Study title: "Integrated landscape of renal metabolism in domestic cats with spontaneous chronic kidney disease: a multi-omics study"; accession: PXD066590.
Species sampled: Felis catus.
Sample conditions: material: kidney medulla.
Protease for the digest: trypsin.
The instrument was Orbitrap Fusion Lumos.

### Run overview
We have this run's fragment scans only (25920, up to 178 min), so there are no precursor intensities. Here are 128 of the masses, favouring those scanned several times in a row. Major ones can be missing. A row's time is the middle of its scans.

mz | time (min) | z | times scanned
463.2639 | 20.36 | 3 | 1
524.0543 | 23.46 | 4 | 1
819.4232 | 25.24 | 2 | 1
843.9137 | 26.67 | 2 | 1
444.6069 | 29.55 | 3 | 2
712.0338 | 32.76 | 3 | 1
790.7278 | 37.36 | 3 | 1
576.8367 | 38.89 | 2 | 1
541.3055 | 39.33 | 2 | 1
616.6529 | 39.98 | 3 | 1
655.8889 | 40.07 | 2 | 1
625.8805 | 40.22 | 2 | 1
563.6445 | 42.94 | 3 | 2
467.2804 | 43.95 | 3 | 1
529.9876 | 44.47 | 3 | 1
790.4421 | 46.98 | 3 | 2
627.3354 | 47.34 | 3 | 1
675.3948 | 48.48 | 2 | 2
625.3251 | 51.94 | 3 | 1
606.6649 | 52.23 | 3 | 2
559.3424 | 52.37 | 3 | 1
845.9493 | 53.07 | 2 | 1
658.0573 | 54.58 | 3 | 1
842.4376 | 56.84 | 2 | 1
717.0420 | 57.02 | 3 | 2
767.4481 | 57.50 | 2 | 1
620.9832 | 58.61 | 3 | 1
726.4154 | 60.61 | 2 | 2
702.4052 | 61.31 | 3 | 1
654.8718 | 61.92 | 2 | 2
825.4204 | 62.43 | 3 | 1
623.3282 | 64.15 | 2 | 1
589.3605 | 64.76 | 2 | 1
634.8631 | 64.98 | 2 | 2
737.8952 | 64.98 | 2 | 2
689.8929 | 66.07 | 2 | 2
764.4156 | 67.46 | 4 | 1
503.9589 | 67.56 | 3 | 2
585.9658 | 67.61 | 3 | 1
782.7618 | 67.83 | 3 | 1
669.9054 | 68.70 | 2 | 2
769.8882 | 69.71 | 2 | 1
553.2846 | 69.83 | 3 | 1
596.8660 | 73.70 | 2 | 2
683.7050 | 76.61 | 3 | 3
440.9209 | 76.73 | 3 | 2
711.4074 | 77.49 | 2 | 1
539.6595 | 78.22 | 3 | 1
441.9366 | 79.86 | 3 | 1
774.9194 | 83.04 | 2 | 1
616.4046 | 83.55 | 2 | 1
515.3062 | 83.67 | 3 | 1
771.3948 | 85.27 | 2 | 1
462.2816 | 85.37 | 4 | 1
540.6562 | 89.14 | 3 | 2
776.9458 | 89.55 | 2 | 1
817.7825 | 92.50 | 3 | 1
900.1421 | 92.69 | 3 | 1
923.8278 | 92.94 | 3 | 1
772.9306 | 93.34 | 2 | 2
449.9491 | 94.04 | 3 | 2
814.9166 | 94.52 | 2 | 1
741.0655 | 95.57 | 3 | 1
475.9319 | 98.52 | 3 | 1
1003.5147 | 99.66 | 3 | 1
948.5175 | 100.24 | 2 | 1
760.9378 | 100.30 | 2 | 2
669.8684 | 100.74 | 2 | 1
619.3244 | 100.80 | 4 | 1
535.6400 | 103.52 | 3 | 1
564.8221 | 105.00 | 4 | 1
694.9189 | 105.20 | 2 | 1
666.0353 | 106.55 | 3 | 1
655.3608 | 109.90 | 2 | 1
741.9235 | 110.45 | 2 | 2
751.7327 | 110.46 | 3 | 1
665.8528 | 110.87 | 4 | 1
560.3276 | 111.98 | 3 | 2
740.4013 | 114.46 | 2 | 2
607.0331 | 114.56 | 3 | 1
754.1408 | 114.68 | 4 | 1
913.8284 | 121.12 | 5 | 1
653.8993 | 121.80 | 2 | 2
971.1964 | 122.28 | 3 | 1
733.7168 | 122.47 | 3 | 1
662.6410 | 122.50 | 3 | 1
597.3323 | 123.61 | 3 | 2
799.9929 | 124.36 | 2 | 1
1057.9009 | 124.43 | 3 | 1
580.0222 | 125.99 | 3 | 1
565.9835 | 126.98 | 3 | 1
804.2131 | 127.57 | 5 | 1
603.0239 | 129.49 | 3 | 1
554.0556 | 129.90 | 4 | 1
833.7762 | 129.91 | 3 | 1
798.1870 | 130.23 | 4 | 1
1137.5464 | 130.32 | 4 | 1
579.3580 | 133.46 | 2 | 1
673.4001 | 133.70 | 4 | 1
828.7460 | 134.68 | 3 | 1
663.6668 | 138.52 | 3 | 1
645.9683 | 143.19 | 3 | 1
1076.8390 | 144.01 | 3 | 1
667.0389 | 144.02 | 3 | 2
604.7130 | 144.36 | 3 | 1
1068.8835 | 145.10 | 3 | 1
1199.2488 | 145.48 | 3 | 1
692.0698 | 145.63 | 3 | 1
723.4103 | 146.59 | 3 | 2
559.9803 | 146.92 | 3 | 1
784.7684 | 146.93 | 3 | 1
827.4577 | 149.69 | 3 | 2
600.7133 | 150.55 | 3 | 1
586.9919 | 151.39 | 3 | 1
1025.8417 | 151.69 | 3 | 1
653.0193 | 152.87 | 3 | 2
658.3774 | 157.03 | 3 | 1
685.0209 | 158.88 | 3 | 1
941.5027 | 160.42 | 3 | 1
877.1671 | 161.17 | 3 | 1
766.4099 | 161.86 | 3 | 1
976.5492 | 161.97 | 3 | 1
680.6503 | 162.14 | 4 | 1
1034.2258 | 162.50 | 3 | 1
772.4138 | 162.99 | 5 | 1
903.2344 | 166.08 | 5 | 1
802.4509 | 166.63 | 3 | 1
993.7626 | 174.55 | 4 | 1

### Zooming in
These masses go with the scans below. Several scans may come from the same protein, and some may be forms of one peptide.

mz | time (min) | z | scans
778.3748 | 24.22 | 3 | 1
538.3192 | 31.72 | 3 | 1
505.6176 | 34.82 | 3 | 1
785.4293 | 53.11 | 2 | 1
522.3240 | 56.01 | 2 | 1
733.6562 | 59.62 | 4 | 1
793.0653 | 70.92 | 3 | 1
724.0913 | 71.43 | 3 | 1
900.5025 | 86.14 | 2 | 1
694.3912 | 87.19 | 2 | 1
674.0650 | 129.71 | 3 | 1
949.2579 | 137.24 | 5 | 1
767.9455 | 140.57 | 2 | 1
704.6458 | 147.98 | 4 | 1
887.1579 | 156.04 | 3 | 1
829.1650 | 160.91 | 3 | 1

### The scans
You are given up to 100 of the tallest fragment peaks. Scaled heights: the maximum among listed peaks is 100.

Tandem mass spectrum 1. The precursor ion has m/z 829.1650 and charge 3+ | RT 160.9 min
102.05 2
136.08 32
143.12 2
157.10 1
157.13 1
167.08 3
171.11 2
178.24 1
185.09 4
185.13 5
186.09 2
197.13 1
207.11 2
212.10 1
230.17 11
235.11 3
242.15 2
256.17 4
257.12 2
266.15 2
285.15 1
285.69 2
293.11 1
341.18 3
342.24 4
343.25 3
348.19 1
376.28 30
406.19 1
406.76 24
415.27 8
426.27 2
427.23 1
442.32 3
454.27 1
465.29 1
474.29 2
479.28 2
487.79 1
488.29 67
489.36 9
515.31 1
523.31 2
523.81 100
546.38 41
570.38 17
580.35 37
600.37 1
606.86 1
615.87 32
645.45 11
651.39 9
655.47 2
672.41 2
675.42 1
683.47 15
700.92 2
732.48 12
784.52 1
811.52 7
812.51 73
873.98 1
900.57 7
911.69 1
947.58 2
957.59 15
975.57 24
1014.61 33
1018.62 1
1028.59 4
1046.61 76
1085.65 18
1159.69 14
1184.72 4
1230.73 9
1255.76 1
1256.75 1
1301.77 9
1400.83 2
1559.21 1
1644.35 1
Possible peptides: {"(tmt)-LVQIEYALAAVAGGAPSVGIK(tmt)": "secure, 99%"}
Source protein: Proteasome subunit alpha type (PSMA2, A0ABI7XCI5)
Fragment assignments: imm(E) = 102.05; imm(Y) = 136.08; int(AV-CO) = 143.12; int(VG) = 157.10; int(AL-CO) = 157.13; int(PS-H2O) = 167.08; int(AV) = 171.11; int(PS) = 185.09; int(AL) = 185.13; int(AGG) = 186.09; int(YA-CO) = 207.11; tag ion = 230.17; int(YA) = 235.11; int(QI) = 242.15; int(ALA) = 256.17; int(AGGA) = 257.12; int(VAGG) = 285.15; int(EY) = 293.11; int(PSVG) = 341.18; b1 = 343.25; int(YAL) = 348.19; y1 = 376.28; int(IEY) = 406.19; y6-NH3++ = 406.76; y6++ = 415.27; b2 = 442.32; int(PSVGI) = 454.27; y2 = 489.36; y3 = 546.38; b3 = 570.38; y4 = 645.45; a4 = 655.47; b4 = 683.47; y5 = 732.48; a5 = 784.52; y6-H2O = 811.52; b5 = 812.51; y7 = 900.57; a6 = 947.58; y8 = 957.59; b6 = 975.57; y9 = 1014.61; a7 = 1018.62; b7-H2O = 1028.59; b7 = 1046.61; y10 = 1085.65; b8 = 1159.69; y11 = 1184.72; b9 = 1230.73; y12 = 1255.76; y12 13C = 1256.75; b10 = 1301.77; b11 = 1400.83

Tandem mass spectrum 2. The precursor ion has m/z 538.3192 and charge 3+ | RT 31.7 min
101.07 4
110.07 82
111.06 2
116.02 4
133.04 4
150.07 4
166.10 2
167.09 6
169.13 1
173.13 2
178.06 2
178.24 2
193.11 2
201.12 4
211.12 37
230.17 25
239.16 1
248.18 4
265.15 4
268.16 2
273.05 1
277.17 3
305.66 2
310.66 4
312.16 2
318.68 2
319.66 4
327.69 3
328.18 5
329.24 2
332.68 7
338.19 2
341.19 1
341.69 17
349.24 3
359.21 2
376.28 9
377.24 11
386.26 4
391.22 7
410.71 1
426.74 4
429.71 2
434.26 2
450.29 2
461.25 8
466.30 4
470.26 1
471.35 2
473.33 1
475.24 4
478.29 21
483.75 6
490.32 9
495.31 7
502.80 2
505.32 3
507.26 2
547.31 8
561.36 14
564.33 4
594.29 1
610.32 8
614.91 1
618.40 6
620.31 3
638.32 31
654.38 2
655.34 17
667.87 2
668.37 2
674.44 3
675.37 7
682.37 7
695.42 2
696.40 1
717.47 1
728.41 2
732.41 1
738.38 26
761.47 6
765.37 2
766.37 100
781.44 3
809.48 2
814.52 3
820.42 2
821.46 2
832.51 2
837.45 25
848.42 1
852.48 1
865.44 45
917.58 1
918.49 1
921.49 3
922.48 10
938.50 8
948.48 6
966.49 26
Possible peptides: {"(tmt)-VHSEVASLANK(tmt)": "secure, 99%"}
Source protein: HotDog ACOT-type domain-containing protein (ACOT9, A0ABI7VY20)
Fragment assignments: imm(H) = 110.07; tag ion = 230.17; b3-H2O++ = 268.16; b3++ = 277.17; b1 = 329.24; b4-H2O++ = 332.68; b4++ = 341.69; y1 = 376.28; b5++ = 391.22; b6++ = 426.74; b7-H2O++ = 461.25; b2 = 466.30; b7++ = 470.26; y2 = 490.32; y3 = 561.36; a4 = 654.38; y4 = 674.44; b4 = 682.37; y5 = 761.47; b5 = 781.44; y6 = 832.51; b6 = 852.48; b7-H2O = 921.49

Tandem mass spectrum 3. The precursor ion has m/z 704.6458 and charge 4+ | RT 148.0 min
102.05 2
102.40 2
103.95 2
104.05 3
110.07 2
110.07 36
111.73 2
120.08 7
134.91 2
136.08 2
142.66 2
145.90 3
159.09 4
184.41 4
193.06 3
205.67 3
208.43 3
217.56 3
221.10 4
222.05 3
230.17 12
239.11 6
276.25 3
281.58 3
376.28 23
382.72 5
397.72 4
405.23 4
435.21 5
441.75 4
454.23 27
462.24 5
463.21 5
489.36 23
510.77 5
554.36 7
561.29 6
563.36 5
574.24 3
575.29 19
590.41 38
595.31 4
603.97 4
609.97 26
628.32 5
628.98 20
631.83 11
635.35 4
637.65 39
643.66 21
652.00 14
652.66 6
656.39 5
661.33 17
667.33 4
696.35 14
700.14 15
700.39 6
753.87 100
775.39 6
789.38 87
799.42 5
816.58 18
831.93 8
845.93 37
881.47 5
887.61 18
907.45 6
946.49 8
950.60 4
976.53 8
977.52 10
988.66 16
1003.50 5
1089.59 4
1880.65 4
Possible peptides: {"(tmt)-RYNEDLELEDAIHTAILTLK(tmt)": "secure, 99%"}
Source protein: Proteasome subunit alpha type (PSMA2, A0ABI7XCI5)
Fragment assignments: imm(E) = 102.05; imm(H) = 110.07; imm(Y) = 136.08; int(HT-H2O) = 221.10; tag ion = 230.17; int(HT) = 239.11; y1 = 376.28; b5++ = 454.23; y2 = 489.36; b6++ = 510.77; y8-H2O++ = 554.36; y8++ = 563.36; b7++ = 575.29; y3 = 590.41; b13+++ = 609.97; b8++ = 631.83; b14+++ = 643.66; b15+++ = 667.33; b9++ = 696.35; precursor-H2O++++ = 700.14; precursor-NH3++++ = 700.39; b10++ = 753.87; b4-NH3 = 775.39; b11++ = 789.38; y5 = 816.58; b12++ = 845.93; y6 = 887.61; b5 = 907.45; y7 = 988.66; b6-NH3 = 1003.50

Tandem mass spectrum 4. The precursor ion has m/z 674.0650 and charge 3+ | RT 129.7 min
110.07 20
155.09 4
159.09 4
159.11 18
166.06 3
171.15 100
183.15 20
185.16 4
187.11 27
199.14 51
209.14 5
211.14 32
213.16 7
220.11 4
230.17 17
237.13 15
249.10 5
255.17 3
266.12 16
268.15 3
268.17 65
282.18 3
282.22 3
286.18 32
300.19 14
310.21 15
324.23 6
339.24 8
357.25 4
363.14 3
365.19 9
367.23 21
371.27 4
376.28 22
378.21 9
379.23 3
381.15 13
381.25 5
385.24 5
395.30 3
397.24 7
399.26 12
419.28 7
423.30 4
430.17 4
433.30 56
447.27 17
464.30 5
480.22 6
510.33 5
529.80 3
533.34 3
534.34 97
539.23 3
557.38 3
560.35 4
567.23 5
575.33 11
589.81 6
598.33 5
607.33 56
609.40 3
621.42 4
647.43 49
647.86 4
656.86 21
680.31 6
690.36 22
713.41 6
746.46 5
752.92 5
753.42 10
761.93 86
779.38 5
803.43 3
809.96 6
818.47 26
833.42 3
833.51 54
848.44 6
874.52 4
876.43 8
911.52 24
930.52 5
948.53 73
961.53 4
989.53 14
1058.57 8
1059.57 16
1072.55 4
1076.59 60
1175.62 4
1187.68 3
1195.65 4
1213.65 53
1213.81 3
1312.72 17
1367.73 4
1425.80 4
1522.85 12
Possible peptides: {"VVSVLPIVHQDWLTGK(tmt)": "secure, 99%"}
Source protein: a variant or close relative of Ig-like domain-containing protein (A0ABI7Y1J8)
Fragment assignments: imm(H) = 110.07; imm(W) = 159.09; int(VS-CO) = 159.11; a2 = 171.15; int(LP-CO) = 183.15; int(VL-CO) = 185.16; int(VS) = 187.11; b2 = 199.14; int(VH-CO) = 209.14; int(LP) = 211.14; int(VL) = 213.16; tag ion = 230.17; int(VH) = 237.13; int(HQ) = 266.12; b3-H2O = 268.17; int(SVL-H2O) = 282.18; b3 = 286.18; int(SVL) = 300.19; int(VLP) = 310.21; int(LPI) = 324.23; a4 = 357.25; int(VHQ) = 365.19; b4-H2O = 367.23; y1 = 376.28; int(HQD) = 381.15; b4 = 385.24; int(SVLP) = 397.24; int(VSVL) = 399.26; int(VLPI) = 423.30; int(QDW) = 430.17; y2 = 433.30; int(PIVH) = 447.27; int(VHQD) = 480.22; y7-H2O++ = 529.80; y3 = 534.34; int(HQDW) = 567.23; int(PIVHQ) = 575.33; y8-H2O++ = 598.33; y8++ = 607.33; y4 = 647.43; y9-H2O++ = 647.86; y9++ = 656.86; int(PIVHQD) = 690.36; y10++ = 713.41; y11-H2O++ = 752.92; y11-NH3++ = 753.42; y11++ = 761.93; y12-NH3++ = 809.96; y12++ = 818.47; y5 = 833.51; y14++ = 911.52; y6-H2O = 930.52; y6 = 948.53; y7-H2O = 1058.57; y7-NH3 = 1059.57; y7 = 1076.59; b11 = 1187.68; y8-H2O = 1195.65; y8 = 1213.65; y9 = 1312.72; y10 = 1425.80; y11 = 1522.85

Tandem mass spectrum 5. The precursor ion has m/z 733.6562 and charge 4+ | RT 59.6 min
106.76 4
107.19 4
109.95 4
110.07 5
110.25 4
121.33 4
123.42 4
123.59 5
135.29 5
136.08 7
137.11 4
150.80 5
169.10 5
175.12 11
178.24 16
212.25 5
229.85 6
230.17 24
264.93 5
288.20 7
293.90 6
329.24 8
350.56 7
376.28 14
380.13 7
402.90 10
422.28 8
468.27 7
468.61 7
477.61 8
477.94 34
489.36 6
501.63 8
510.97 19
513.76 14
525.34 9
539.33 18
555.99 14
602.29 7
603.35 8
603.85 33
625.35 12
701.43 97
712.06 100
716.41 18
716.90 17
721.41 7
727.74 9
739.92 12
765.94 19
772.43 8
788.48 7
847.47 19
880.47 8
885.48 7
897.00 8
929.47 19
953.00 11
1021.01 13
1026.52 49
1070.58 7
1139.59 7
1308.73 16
Possible peptides: {"(tmt)-AK(tmt)GQPHEPQVYVLPPAQEELSR": "probable, 90%"}
Source protein: a variant or close relative of Ig-like domain-containing protein (A0ABI7Y1J8)
Fragment assignments: imm(H) = 110.07; imm(Y) = 136.08; y1 = 175.12; tag ion = 230.17; b7+++ = 402.90; b4++ = 422.28; b9+++ = 477.94; b10+++ = 510.97; y9++ = 513.76; b6++ = 539.33; b7++ = 603.85; b9++ = 716.41; b10++ = 765.94; b11++ = 847.47; b12++ = 897.00; y8 = 929.47; y9 = 1026.52; y10 = 1139.59

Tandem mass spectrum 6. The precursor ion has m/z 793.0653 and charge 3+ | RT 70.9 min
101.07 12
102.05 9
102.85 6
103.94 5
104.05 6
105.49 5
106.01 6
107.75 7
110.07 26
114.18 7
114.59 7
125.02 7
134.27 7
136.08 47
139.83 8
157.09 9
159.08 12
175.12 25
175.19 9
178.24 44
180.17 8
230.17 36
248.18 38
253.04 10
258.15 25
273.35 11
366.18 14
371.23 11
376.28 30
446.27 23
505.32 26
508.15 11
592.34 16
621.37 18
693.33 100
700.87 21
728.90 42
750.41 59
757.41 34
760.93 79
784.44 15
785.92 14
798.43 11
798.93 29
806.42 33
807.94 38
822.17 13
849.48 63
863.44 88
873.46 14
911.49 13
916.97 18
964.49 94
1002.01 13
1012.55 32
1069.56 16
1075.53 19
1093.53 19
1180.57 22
Possible peptides: unknown

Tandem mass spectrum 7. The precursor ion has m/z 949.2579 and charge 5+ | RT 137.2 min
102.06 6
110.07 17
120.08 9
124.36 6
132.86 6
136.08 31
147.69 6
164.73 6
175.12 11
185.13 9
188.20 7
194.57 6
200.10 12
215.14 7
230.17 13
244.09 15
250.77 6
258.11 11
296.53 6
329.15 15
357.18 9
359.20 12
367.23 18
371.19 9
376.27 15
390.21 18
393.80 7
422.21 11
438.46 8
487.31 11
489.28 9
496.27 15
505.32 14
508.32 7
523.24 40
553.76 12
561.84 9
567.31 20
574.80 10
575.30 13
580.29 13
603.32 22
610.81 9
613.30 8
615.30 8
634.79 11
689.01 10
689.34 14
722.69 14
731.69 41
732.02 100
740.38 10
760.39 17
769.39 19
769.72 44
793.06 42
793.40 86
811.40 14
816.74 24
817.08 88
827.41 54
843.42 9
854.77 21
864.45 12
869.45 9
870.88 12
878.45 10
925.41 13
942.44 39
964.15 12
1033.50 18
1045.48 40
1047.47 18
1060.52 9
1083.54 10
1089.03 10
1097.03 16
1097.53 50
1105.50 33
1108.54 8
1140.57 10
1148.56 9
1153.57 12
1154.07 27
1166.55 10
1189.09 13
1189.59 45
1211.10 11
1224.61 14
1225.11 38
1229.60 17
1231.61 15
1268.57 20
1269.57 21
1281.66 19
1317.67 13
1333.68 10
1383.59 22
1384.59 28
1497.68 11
Possible peptides: {"(tmt)-HEAFESDLAAHQ(deam)DRVEQIAAIAQELNELDYYDSHNVNTR": "favoured, 65%", "(tmt)-HEAFESDLAAHQDRVEQIAAIAQELN(deam)ELDYYDSHNVNTR": "outside chance, 15%"}
Same sequence; the site is what is uncertain.
Source protein: Actinin alpha 4 (ACTN4, A0ABI8AA22), if the peptide is right
Fragment assignments (best match): imm(E) = 102.06; imm(H) = 110.07; imm(F) = 120.08; imm(Y) = 136.08; y1 = 175.12; int(LA) = 185.13; int(AQ) = 200.10; tag ion = 230.17; int(NE) = 244.09; int(EQ) = 258.11; int(AQE) = 329.15; int(VEQ) = 357.18; b1 = 367.23; int(EQI) = 371.19; y3 = 390.21; b5++ = 422.21; y4 = 489.28; b2 = 496.27; b7++ = 523.24; b3 = 567.31; y5 = 603.32; b14+++ = 613.30; b9++ = 615.30; y10++ = 634.79; b16+++ = 689.34; b17+++ = 732.02; y6 = 740.38; b18+++ = 769.72; b19+++ = 793.40; b20+++ = 817.08; y7 = 827.41; b5 = 843.42; b21+++ = 854.77; b22+++ = 878.45; y8-NH3 = 925.41; y8 = 942.44; b24+++ = 964.15; b16++ = 1033.50; b7 = 1045.48; b17-NH3++ = 1089.03; b17++ = 1097.53; y9 = 1105.50; b8-H2O = 1140.57; b18++ = 1154.07; b19++ = 1189.59; b20++ = 1225.11; b9 = 1229.60; y10 = 1268.57; y10 13C = 1269.57; b21++ = 1281.66; y11 = 1383.59; y11 13C = 1384.59

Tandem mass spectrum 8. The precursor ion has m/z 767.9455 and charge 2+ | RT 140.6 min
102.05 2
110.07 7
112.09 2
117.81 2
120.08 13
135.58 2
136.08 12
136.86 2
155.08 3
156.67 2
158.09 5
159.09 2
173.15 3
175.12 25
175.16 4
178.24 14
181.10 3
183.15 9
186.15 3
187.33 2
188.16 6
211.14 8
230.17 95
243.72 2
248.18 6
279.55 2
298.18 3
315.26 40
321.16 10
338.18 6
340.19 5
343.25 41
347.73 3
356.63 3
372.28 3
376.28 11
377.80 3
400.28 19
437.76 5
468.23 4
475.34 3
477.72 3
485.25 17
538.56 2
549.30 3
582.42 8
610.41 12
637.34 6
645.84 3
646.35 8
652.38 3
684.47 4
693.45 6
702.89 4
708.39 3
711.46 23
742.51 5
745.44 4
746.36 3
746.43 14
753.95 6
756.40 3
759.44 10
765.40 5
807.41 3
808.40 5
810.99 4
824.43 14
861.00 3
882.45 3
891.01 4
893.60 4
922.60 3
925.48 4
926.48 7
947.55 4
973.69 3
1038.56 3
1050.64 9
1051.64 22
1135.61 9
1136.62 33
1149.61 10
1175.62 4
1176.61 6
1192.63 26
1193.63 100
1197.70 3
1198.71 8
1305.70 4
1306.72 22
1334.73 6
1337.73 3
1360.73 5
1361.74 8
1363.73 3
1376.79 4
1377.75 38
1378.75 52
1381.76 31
Possible peptides: {"(tmt)-IGPITPLEFYR": "secure, 99%"}
Source protein: Bleomycin hydrolase (BLMH, A0ABI8A9U7)
Fragment assignments: imm(E) = 102.05; imm(R-NH3) = 112.09; imm(F) = 120.08; imm(Y) = 136.08; y1-NH3 = 158.09; y1 = 175.12; tag ion = 230.17; a1 = 315.26; y2-NH3 = 321.16; y2 = 338.18; int(PLE) = 340.19; b1 = 343.25; a2 = 372.28; b2 = 400.28; y3-NH3 = 468.23; y3 = 485.25; a4 = 582.42; b4 = 610.41; b5-H2O = 693.45; b5 = 711.46; precursor-NH3++ = 759.44; y6-NH3 = 807.41; y6 = 824.43; y7 = 925.48; y8 = 1038.56; b8 = 1050.64; y9 = 1135.61; y10 = 1192.63; b9 = 1197.70

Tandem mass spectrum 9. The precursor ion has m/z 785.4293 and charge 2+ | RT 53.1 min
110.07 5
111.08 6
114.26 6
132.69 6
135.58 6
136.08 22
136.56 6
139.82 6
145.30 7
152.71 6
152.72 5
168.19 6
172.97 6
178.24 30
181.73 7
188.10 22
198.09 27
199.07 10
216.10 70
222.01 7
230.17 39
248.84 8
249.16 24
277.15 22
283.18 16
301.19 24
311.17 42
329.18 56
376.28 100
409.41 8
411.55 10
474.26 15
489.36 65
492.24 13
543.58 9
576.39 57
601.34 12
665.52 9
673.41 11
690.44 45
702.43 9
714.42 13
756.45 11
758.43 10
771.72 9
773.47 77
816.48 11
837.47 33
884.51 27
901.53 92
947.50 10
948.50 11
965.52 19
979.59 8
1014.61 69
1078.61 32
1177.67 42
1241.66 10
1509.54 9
Possible peptides: {"NTLYLQM(ox)NSLK(tmt)": "favoured, 80%", "NTIYLQM(ox)NSLK(tmt)": "outside chance, 15%"}
Leucine and isoleucine cannot be told apart here.
Source protein: Ig-like domain-containing protein (A0ABI7Y1J8)
Fragment assignments (best match): imm(Y) = 136.08; a2 = 188.10; b2-H2O = 198.09; b2-NH3 = 199.07; b2 = 216.10; tag ion = 230.17; int(LY-CO) = 249.16; int(LY) = 277.15; a3 = 301.19; b3-H2O = 311.17; b3 = 329.18; y1 = 376.28; y6-H2O++ = 474.26; y2 = 489.36; b4 = 492.24; y3 = 576.39; y4-NH3 = 673.41; y4 = 690.44; y5-CH4SO = 773.47; y5 = 837.47; y6-CH4SO = 901.53; y6-NH3 = 948.50; y6 = 965.52; y7-CH4SO = 1014.61; y7 = 1078.61; y8-CH4SO = 1177.67; y8 = 1241.66

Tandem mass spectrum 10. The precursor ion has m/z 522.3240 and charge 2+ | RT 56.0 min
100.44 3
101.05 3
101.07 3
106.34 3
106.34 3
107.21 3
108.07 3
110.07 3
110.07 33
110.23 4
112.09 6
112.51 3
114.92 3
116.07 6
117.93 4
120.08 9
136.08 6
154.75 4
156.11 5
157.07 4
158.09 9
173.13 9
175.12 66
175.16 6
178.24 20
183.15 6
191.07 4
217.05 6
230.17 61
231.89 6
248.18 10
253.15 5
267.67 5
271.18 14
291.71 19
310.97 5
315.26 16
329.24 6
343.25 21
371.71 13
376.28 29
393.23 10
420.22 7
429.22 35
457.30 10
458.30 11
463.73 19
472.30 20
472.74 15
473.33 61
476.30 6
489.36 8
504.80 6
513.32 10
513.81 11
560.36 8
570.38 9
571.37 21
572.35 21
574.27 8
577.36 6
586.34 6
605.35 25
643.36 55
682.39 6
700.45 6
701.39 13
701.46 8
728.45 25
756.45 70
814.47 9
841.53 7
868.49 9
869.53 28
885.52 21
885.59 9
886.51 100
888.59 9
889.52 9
Possible peptides: none found

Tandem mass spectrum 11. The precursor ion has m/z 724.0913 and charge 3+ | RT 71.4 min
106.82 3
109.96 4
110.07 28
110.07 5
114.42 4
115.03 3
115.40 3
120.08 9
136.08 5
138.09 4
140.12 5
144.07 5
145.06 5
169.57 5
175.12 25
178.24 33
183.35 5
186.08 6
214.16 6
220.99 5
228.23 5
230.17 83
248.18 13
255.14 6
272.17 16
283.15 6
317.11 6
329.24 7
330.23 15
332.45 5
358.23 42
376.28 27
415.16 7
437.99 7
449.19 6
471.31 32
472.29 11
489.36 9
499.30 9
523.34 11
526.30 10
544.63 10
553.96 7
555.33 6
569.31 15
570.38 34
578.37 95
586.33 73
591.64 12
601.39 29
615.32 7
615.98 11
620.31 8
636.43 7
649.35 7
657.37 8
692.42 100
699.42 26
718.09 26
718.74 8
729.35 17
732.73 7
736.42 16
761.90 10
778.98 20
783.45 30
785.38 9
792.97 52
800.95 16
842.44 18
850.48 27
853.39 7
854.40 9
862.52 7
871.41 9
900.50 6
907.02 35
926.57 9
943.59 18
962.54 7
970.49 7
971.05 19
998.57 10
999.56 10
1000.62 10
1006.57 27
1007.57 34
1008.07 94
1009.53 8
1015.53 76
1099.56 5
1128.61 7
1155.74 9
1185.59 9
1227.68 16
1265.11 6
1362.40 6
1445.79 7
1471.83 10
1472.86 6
Possible peptides: {"(tmt)-QLVESGGDLVK(tmt)PGGSLR": "secure, 99%"}
Source protein: Ig-like domain-containing protein (A0ABI7Y1J8)
Fragment assignments: int(SG) = 145.06; y1 = 175.12; tag ion = 230.17; int(SGGD) = 317.11; a1 = 330.23; b1 = 358.23; b2 = 471.31; y7++ = 472.29; y6-NH3 = 569.31; b3 = 570.38; y9++ = 578.37; y6 = 586.33; b4 = 699.42; precursor-H2O+++ = 718.09; y13++ = 736.42; b11++ = 792.97; y14++ = 800.95; y15++ = 850.48; b7 = 900.50; y16++ = 907.02; y7-NH3 = 926.57; y7 = 943.59; b16++ = 998.57; b8 = 1015.53; b9 = 1128.61; y9 = 1155.74; b10 = 1227.68; y13 = 1471.83

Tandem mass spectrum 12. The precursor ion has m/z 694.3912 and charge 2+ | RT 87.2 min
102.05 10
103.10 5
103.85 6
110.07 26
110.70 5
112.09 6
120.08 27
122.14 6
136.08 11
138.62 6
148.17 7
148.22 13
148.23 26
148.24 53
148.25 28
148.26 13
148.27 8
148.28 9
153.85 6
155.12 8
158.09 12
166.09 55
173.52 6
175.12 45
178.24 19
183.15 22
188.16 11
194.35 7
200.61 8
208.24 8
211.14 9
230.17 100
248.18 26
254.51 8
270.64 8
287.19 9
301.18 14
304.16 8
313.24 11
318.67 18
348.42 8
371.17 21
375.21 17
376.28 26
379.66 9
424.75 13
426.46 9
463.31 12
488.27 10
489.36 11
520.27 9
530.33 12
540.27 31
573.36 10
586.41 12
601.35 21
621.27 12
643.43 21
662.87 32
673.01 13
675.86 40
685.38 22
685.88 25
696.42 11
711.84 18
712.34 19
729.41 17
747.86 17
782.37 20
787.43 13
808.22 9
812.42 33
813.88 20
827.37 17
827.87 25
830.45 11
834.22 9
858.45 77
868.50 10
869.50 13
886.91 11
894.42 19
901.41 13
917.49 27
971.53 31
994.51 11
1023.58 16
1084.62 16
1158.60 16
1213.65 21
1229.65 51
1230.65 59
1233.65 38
Possible peptides: {"(tmt)-GNSLQEILER": "secure, 99%"}
Source protein: Vigilin (HDLBP, A0ABI7XHM9)
Fragment assignments: imm(E) = 102.05; imm(R-NH3) = 112.09; y1-NH3 = 158.09; y1 = 175.12; tag ion = 230.17; b1 = 287.19; y2 = 304.16; b3 = 488.27; y4 = 530.33; a4 = 573.36; b4 = 601.35; precursor-H2O++ = 685.38; precursor-NH3++ = 685.88; b5 = 729.41; y6 = 787.43; a6 = 830.45; b6 = 858.45; b7 = 971.53; b8 = 1084.62; b9 = 1213.65

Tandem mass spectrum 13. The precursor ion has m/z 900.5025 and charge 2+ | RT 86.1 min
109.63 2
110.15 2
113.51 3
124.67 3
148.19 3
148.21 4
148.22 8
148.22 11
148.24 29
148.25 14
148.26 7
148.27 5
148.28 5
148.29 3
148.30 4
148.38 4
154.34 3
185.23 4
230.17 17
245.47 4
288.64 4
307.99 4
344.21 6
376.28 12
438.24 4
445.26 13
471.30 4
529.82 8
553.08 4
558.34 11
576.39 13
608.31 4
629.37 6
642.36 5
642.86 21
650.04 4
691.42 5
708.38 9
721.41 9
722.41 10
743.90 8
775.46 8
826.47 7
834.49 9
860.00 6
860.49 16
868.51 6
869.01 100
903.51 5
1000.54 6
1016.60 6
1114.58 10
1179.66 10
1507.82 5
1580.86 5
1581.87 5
Possible peptides: {"(tmt)-NTLYLQM(ox)DSLK(tmt)": "secure, 98%"}
Source protein: Ig-like domain-containing protein (A0ABI7Y1J8) (or a close relative)
Fragment assignments: tag ion = 230.17; b1 = 344.21; y1 = 376.28; b2 = 445.26; b3 = 558.34; y3 = 576.39; y4 = 691.42; b4 = 721.41; b5 = 834.49

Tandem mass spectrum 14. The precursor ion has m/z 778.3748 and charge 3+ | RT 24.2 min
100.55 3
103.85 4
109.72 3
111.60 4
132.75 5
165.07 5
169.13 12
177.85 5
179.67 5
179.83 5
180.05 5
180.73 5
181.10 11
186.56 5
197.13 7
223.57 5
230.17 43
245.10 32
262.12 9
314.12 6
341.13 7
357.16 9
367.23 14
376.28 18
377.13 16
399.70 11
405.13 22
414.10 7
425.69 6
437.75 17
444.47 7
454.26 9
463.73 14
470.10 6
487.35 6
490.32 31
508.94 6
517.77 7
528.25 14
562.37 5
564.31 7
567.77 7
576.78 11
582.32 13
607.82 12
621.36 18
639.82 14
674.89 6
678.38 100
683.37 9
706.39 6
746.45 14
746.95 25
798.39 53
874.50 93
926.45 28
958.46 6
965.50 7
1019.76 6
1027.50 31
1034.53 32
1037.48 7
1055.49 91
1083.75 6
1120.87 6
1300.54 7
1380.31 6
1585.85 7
Possible peptides: {"(tmt)-HSQTDQEPM(ox)C(cam)PVGMNK(tmt)": "secure, 99%"}
Source protein: Collagen IV NC1 domain-containing protein (COL4A2, A0ABI7WGK8)
Fragment assignments: int(PV-CO) = 169.13; int(PV) = 197.13; tag ion = 230.17; int(PM(ox)) = 245.10; int(C(cam)PV) = 357.16; b1 = 367.23; y1 = 376.28; b5++ = 399.70; int(PM(ox)C(cam)) = 405.13; y6++ = 437.75; b2 = 454.26; b6++ = 463.73; y2 = 490.32; y7++ = 517.77; b7++ = 528.25; b3-H2O = 564.31; b8-H2O++ = 567.77; b8++ = 576.78; b3 = 582.32; y9-CH4SO++ = 607.82; y3 = 621.36; y9++ = 639.82; y4 = 678.38; b4 = 683.37; b5 = 798.39; y6 = 874.50; b6 = 926.45; a7 = 1027.50; y7 = 1034.53; b7-H2O = 1037.48; b7 = 1055.49

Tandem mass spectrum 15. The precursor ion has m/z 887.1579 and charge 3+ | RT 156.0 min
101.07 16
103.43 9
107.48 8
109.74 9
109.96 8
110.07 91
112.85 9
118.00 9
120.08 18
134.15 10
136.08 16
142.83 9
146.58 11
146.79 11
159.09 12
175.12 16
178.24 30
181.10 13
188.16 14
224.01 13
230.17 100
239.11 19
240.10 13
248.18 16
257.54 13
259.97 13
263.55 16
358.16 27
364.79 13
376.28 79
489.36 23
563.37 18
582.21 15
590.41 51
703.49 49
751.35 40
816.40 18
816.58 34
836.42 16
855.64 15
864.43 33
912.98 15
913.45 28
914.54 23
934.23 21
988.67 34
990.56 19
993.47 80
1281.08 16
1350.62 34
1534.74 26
Against scan 3, the neutral mass is about 156.10 Da lighter. The peaks in common include scan 3's y1, y2, y3, y5, y7 and y8++. Moved by the same mass: that scan's b5 to 751.35 (b4 here).
Possible peptides: {"(tmt)-YNEDLELEDAIHTAILTLK(tmt)": "secure, 99%"}
Source protein: Proteasome subunit alpha type (PSMA2, A0ABI7XCI5)
Fragment assignments: imm(H) = 110.07; imm(Y) = 136.08; tag ion = 230.17; int(HT) = 239.11; int(EDL) = 358.16; y1 = 376.28; y2 = 489.36; y8++ = 563.37; y3 = 590.41; y4 = 703.49; b4 = 751.35; y5 = 816.58; b12++ = 836.42; b5 = 864.43; b14-H2O++ = 913.45; y7 = 988.67; b6 = 993.47; b9 = 1350.62; b11 = 1534.74

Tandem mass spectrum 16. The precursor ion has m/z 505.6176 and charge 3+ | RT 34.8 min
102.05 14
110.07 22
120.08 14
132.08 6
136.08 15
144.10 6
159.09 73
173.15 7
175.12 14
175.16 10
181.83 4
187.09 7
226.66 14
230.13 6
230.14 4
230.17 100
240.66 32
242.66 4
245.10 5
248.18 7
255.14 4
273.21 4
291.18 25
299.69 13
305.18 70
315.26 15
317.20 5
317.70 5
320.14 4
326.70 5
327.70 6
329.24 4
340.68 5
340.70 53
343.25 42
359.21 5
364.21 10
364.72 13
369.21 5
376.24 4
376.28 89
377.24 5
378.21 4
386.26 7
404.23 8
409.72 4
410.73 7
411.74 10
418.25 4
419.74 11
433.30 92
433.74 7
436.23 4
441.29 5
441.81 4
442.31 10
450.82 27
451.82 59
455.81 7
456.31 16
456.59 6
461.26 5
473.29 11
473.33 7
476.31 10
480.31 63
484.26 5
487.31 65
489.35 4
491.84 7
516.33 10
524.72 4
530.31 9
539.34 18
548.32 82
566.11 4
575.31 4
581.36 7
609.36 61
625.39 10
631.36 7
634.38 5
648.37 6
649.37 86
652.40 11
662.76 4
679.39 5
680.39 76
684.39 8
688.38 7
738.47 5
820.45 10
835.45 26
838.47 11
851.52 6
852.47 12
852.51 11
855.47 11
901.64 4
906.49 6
Possible peptides: {"(tmt)-IHEAWTDGK(tmt)": "secure, 99%"}
Source protein: Actinin alpha 4 (ACTN4, A0ABI8AA22)
Fragment assignments: imm(E) = 102.05; imm(H) = 110.07; imm(W) = 159.09; tag ion = 230.17; b2++ = 240.66; b3++ = 305.18; a1 = 315.26; b4++ = 340.70; b1 = 343.25; y1 = 376.28; y5-NH3++ = 409.72; y2 = 433.30; b5++ = 433.74; b2 = 480.31; b6++ = 484.26; y3-H2O = 530.31; y3 = 548.32; a3 = 581.36; b3 = 609.36; y4-H2O = 631.36; y4 = 649.37; a4 = 652.40; b4 = 680.39; y5 = 835.45; y6 = 906.49

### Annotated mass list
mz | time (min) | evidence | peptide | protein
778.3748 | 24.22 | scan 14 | (tmt)-HSQTDQEPM(ox)C(cam)PVGMNK(tmt) | COL4A2
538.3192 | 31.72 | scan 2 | (tmt)-VHSEVASLANK(tmt) | ACOT9
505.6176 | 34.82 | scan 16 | (tmt)-IHEAWTDGK(tmt) | ACTN4
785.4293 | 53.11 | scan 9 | NTLYLQM(ox)NSLK(tmt) (I or L uncertain) | Ig-like domain-containing protein (A0ABI7Y1J8)
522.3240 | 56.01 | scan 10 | unlabelled | -
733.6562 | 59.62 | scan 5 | (tmt)-AK(tmt)GQPHEPQVYVLPPAQEELSR | a variant or close relative of Ig-like domain-containing protein (A0ABI7Y1J8)
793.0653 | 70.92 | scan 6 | unlabelled | -
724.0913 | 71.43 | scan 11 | (tmt)-QLVESGGDLVK(tmt)PGGSLR | Ig-like domain-containing protein (A0ABI7Y1J8)
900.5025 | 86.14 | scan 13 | (tmt)-NTLYLQM(ox)DSLK(tmt) | Ig-like domain-containing protein (A0ABI7Y1J8) (or a close relative)
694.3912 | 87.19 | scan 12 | (tmt)-GNSLQEILER | HDLBP
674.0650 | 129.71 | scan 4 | VVSVLPIVHQDWLTGK(tmt) | a variant or close relative of Ig-like domain-containing protein (A0ABI7Y1J8)
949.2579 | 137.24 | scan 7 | (tmt)-HEAFESDLAAHQ(deam)DRVEQIAAIAQELNELDYYDSHNVNTR (uncertain) | ACTN4, if the peptide is right
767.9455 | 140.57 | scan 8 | (tmt)-IGPITPLEFYR | BLMH
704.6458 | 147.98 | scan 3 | (tmt)-RYNEDLELEDAIHTAILTLK(tmt) | PSMA2
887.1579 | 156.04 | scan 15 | (tmt)-YNEDLELEDAIHTAILTLK(tmt) | PSMA2
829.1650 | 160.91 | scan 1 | (tmt)-LVQIEYALAAVAGGAPSVGIK(tmt) | PSMA2

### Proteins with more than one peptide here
- Scans 1, 3 and 15: 3 peptides of Proteasome subunit alpha type (PSMA2, A0ABI7XCI5). These scans cover residues 19-39 and 177-196 of its 234 residues.
- Scans 4, 5, 9, 11 and 13: 5 peptides of Ig-like domain-containing protein (A0ABI7Y1J8) or of its close relatives.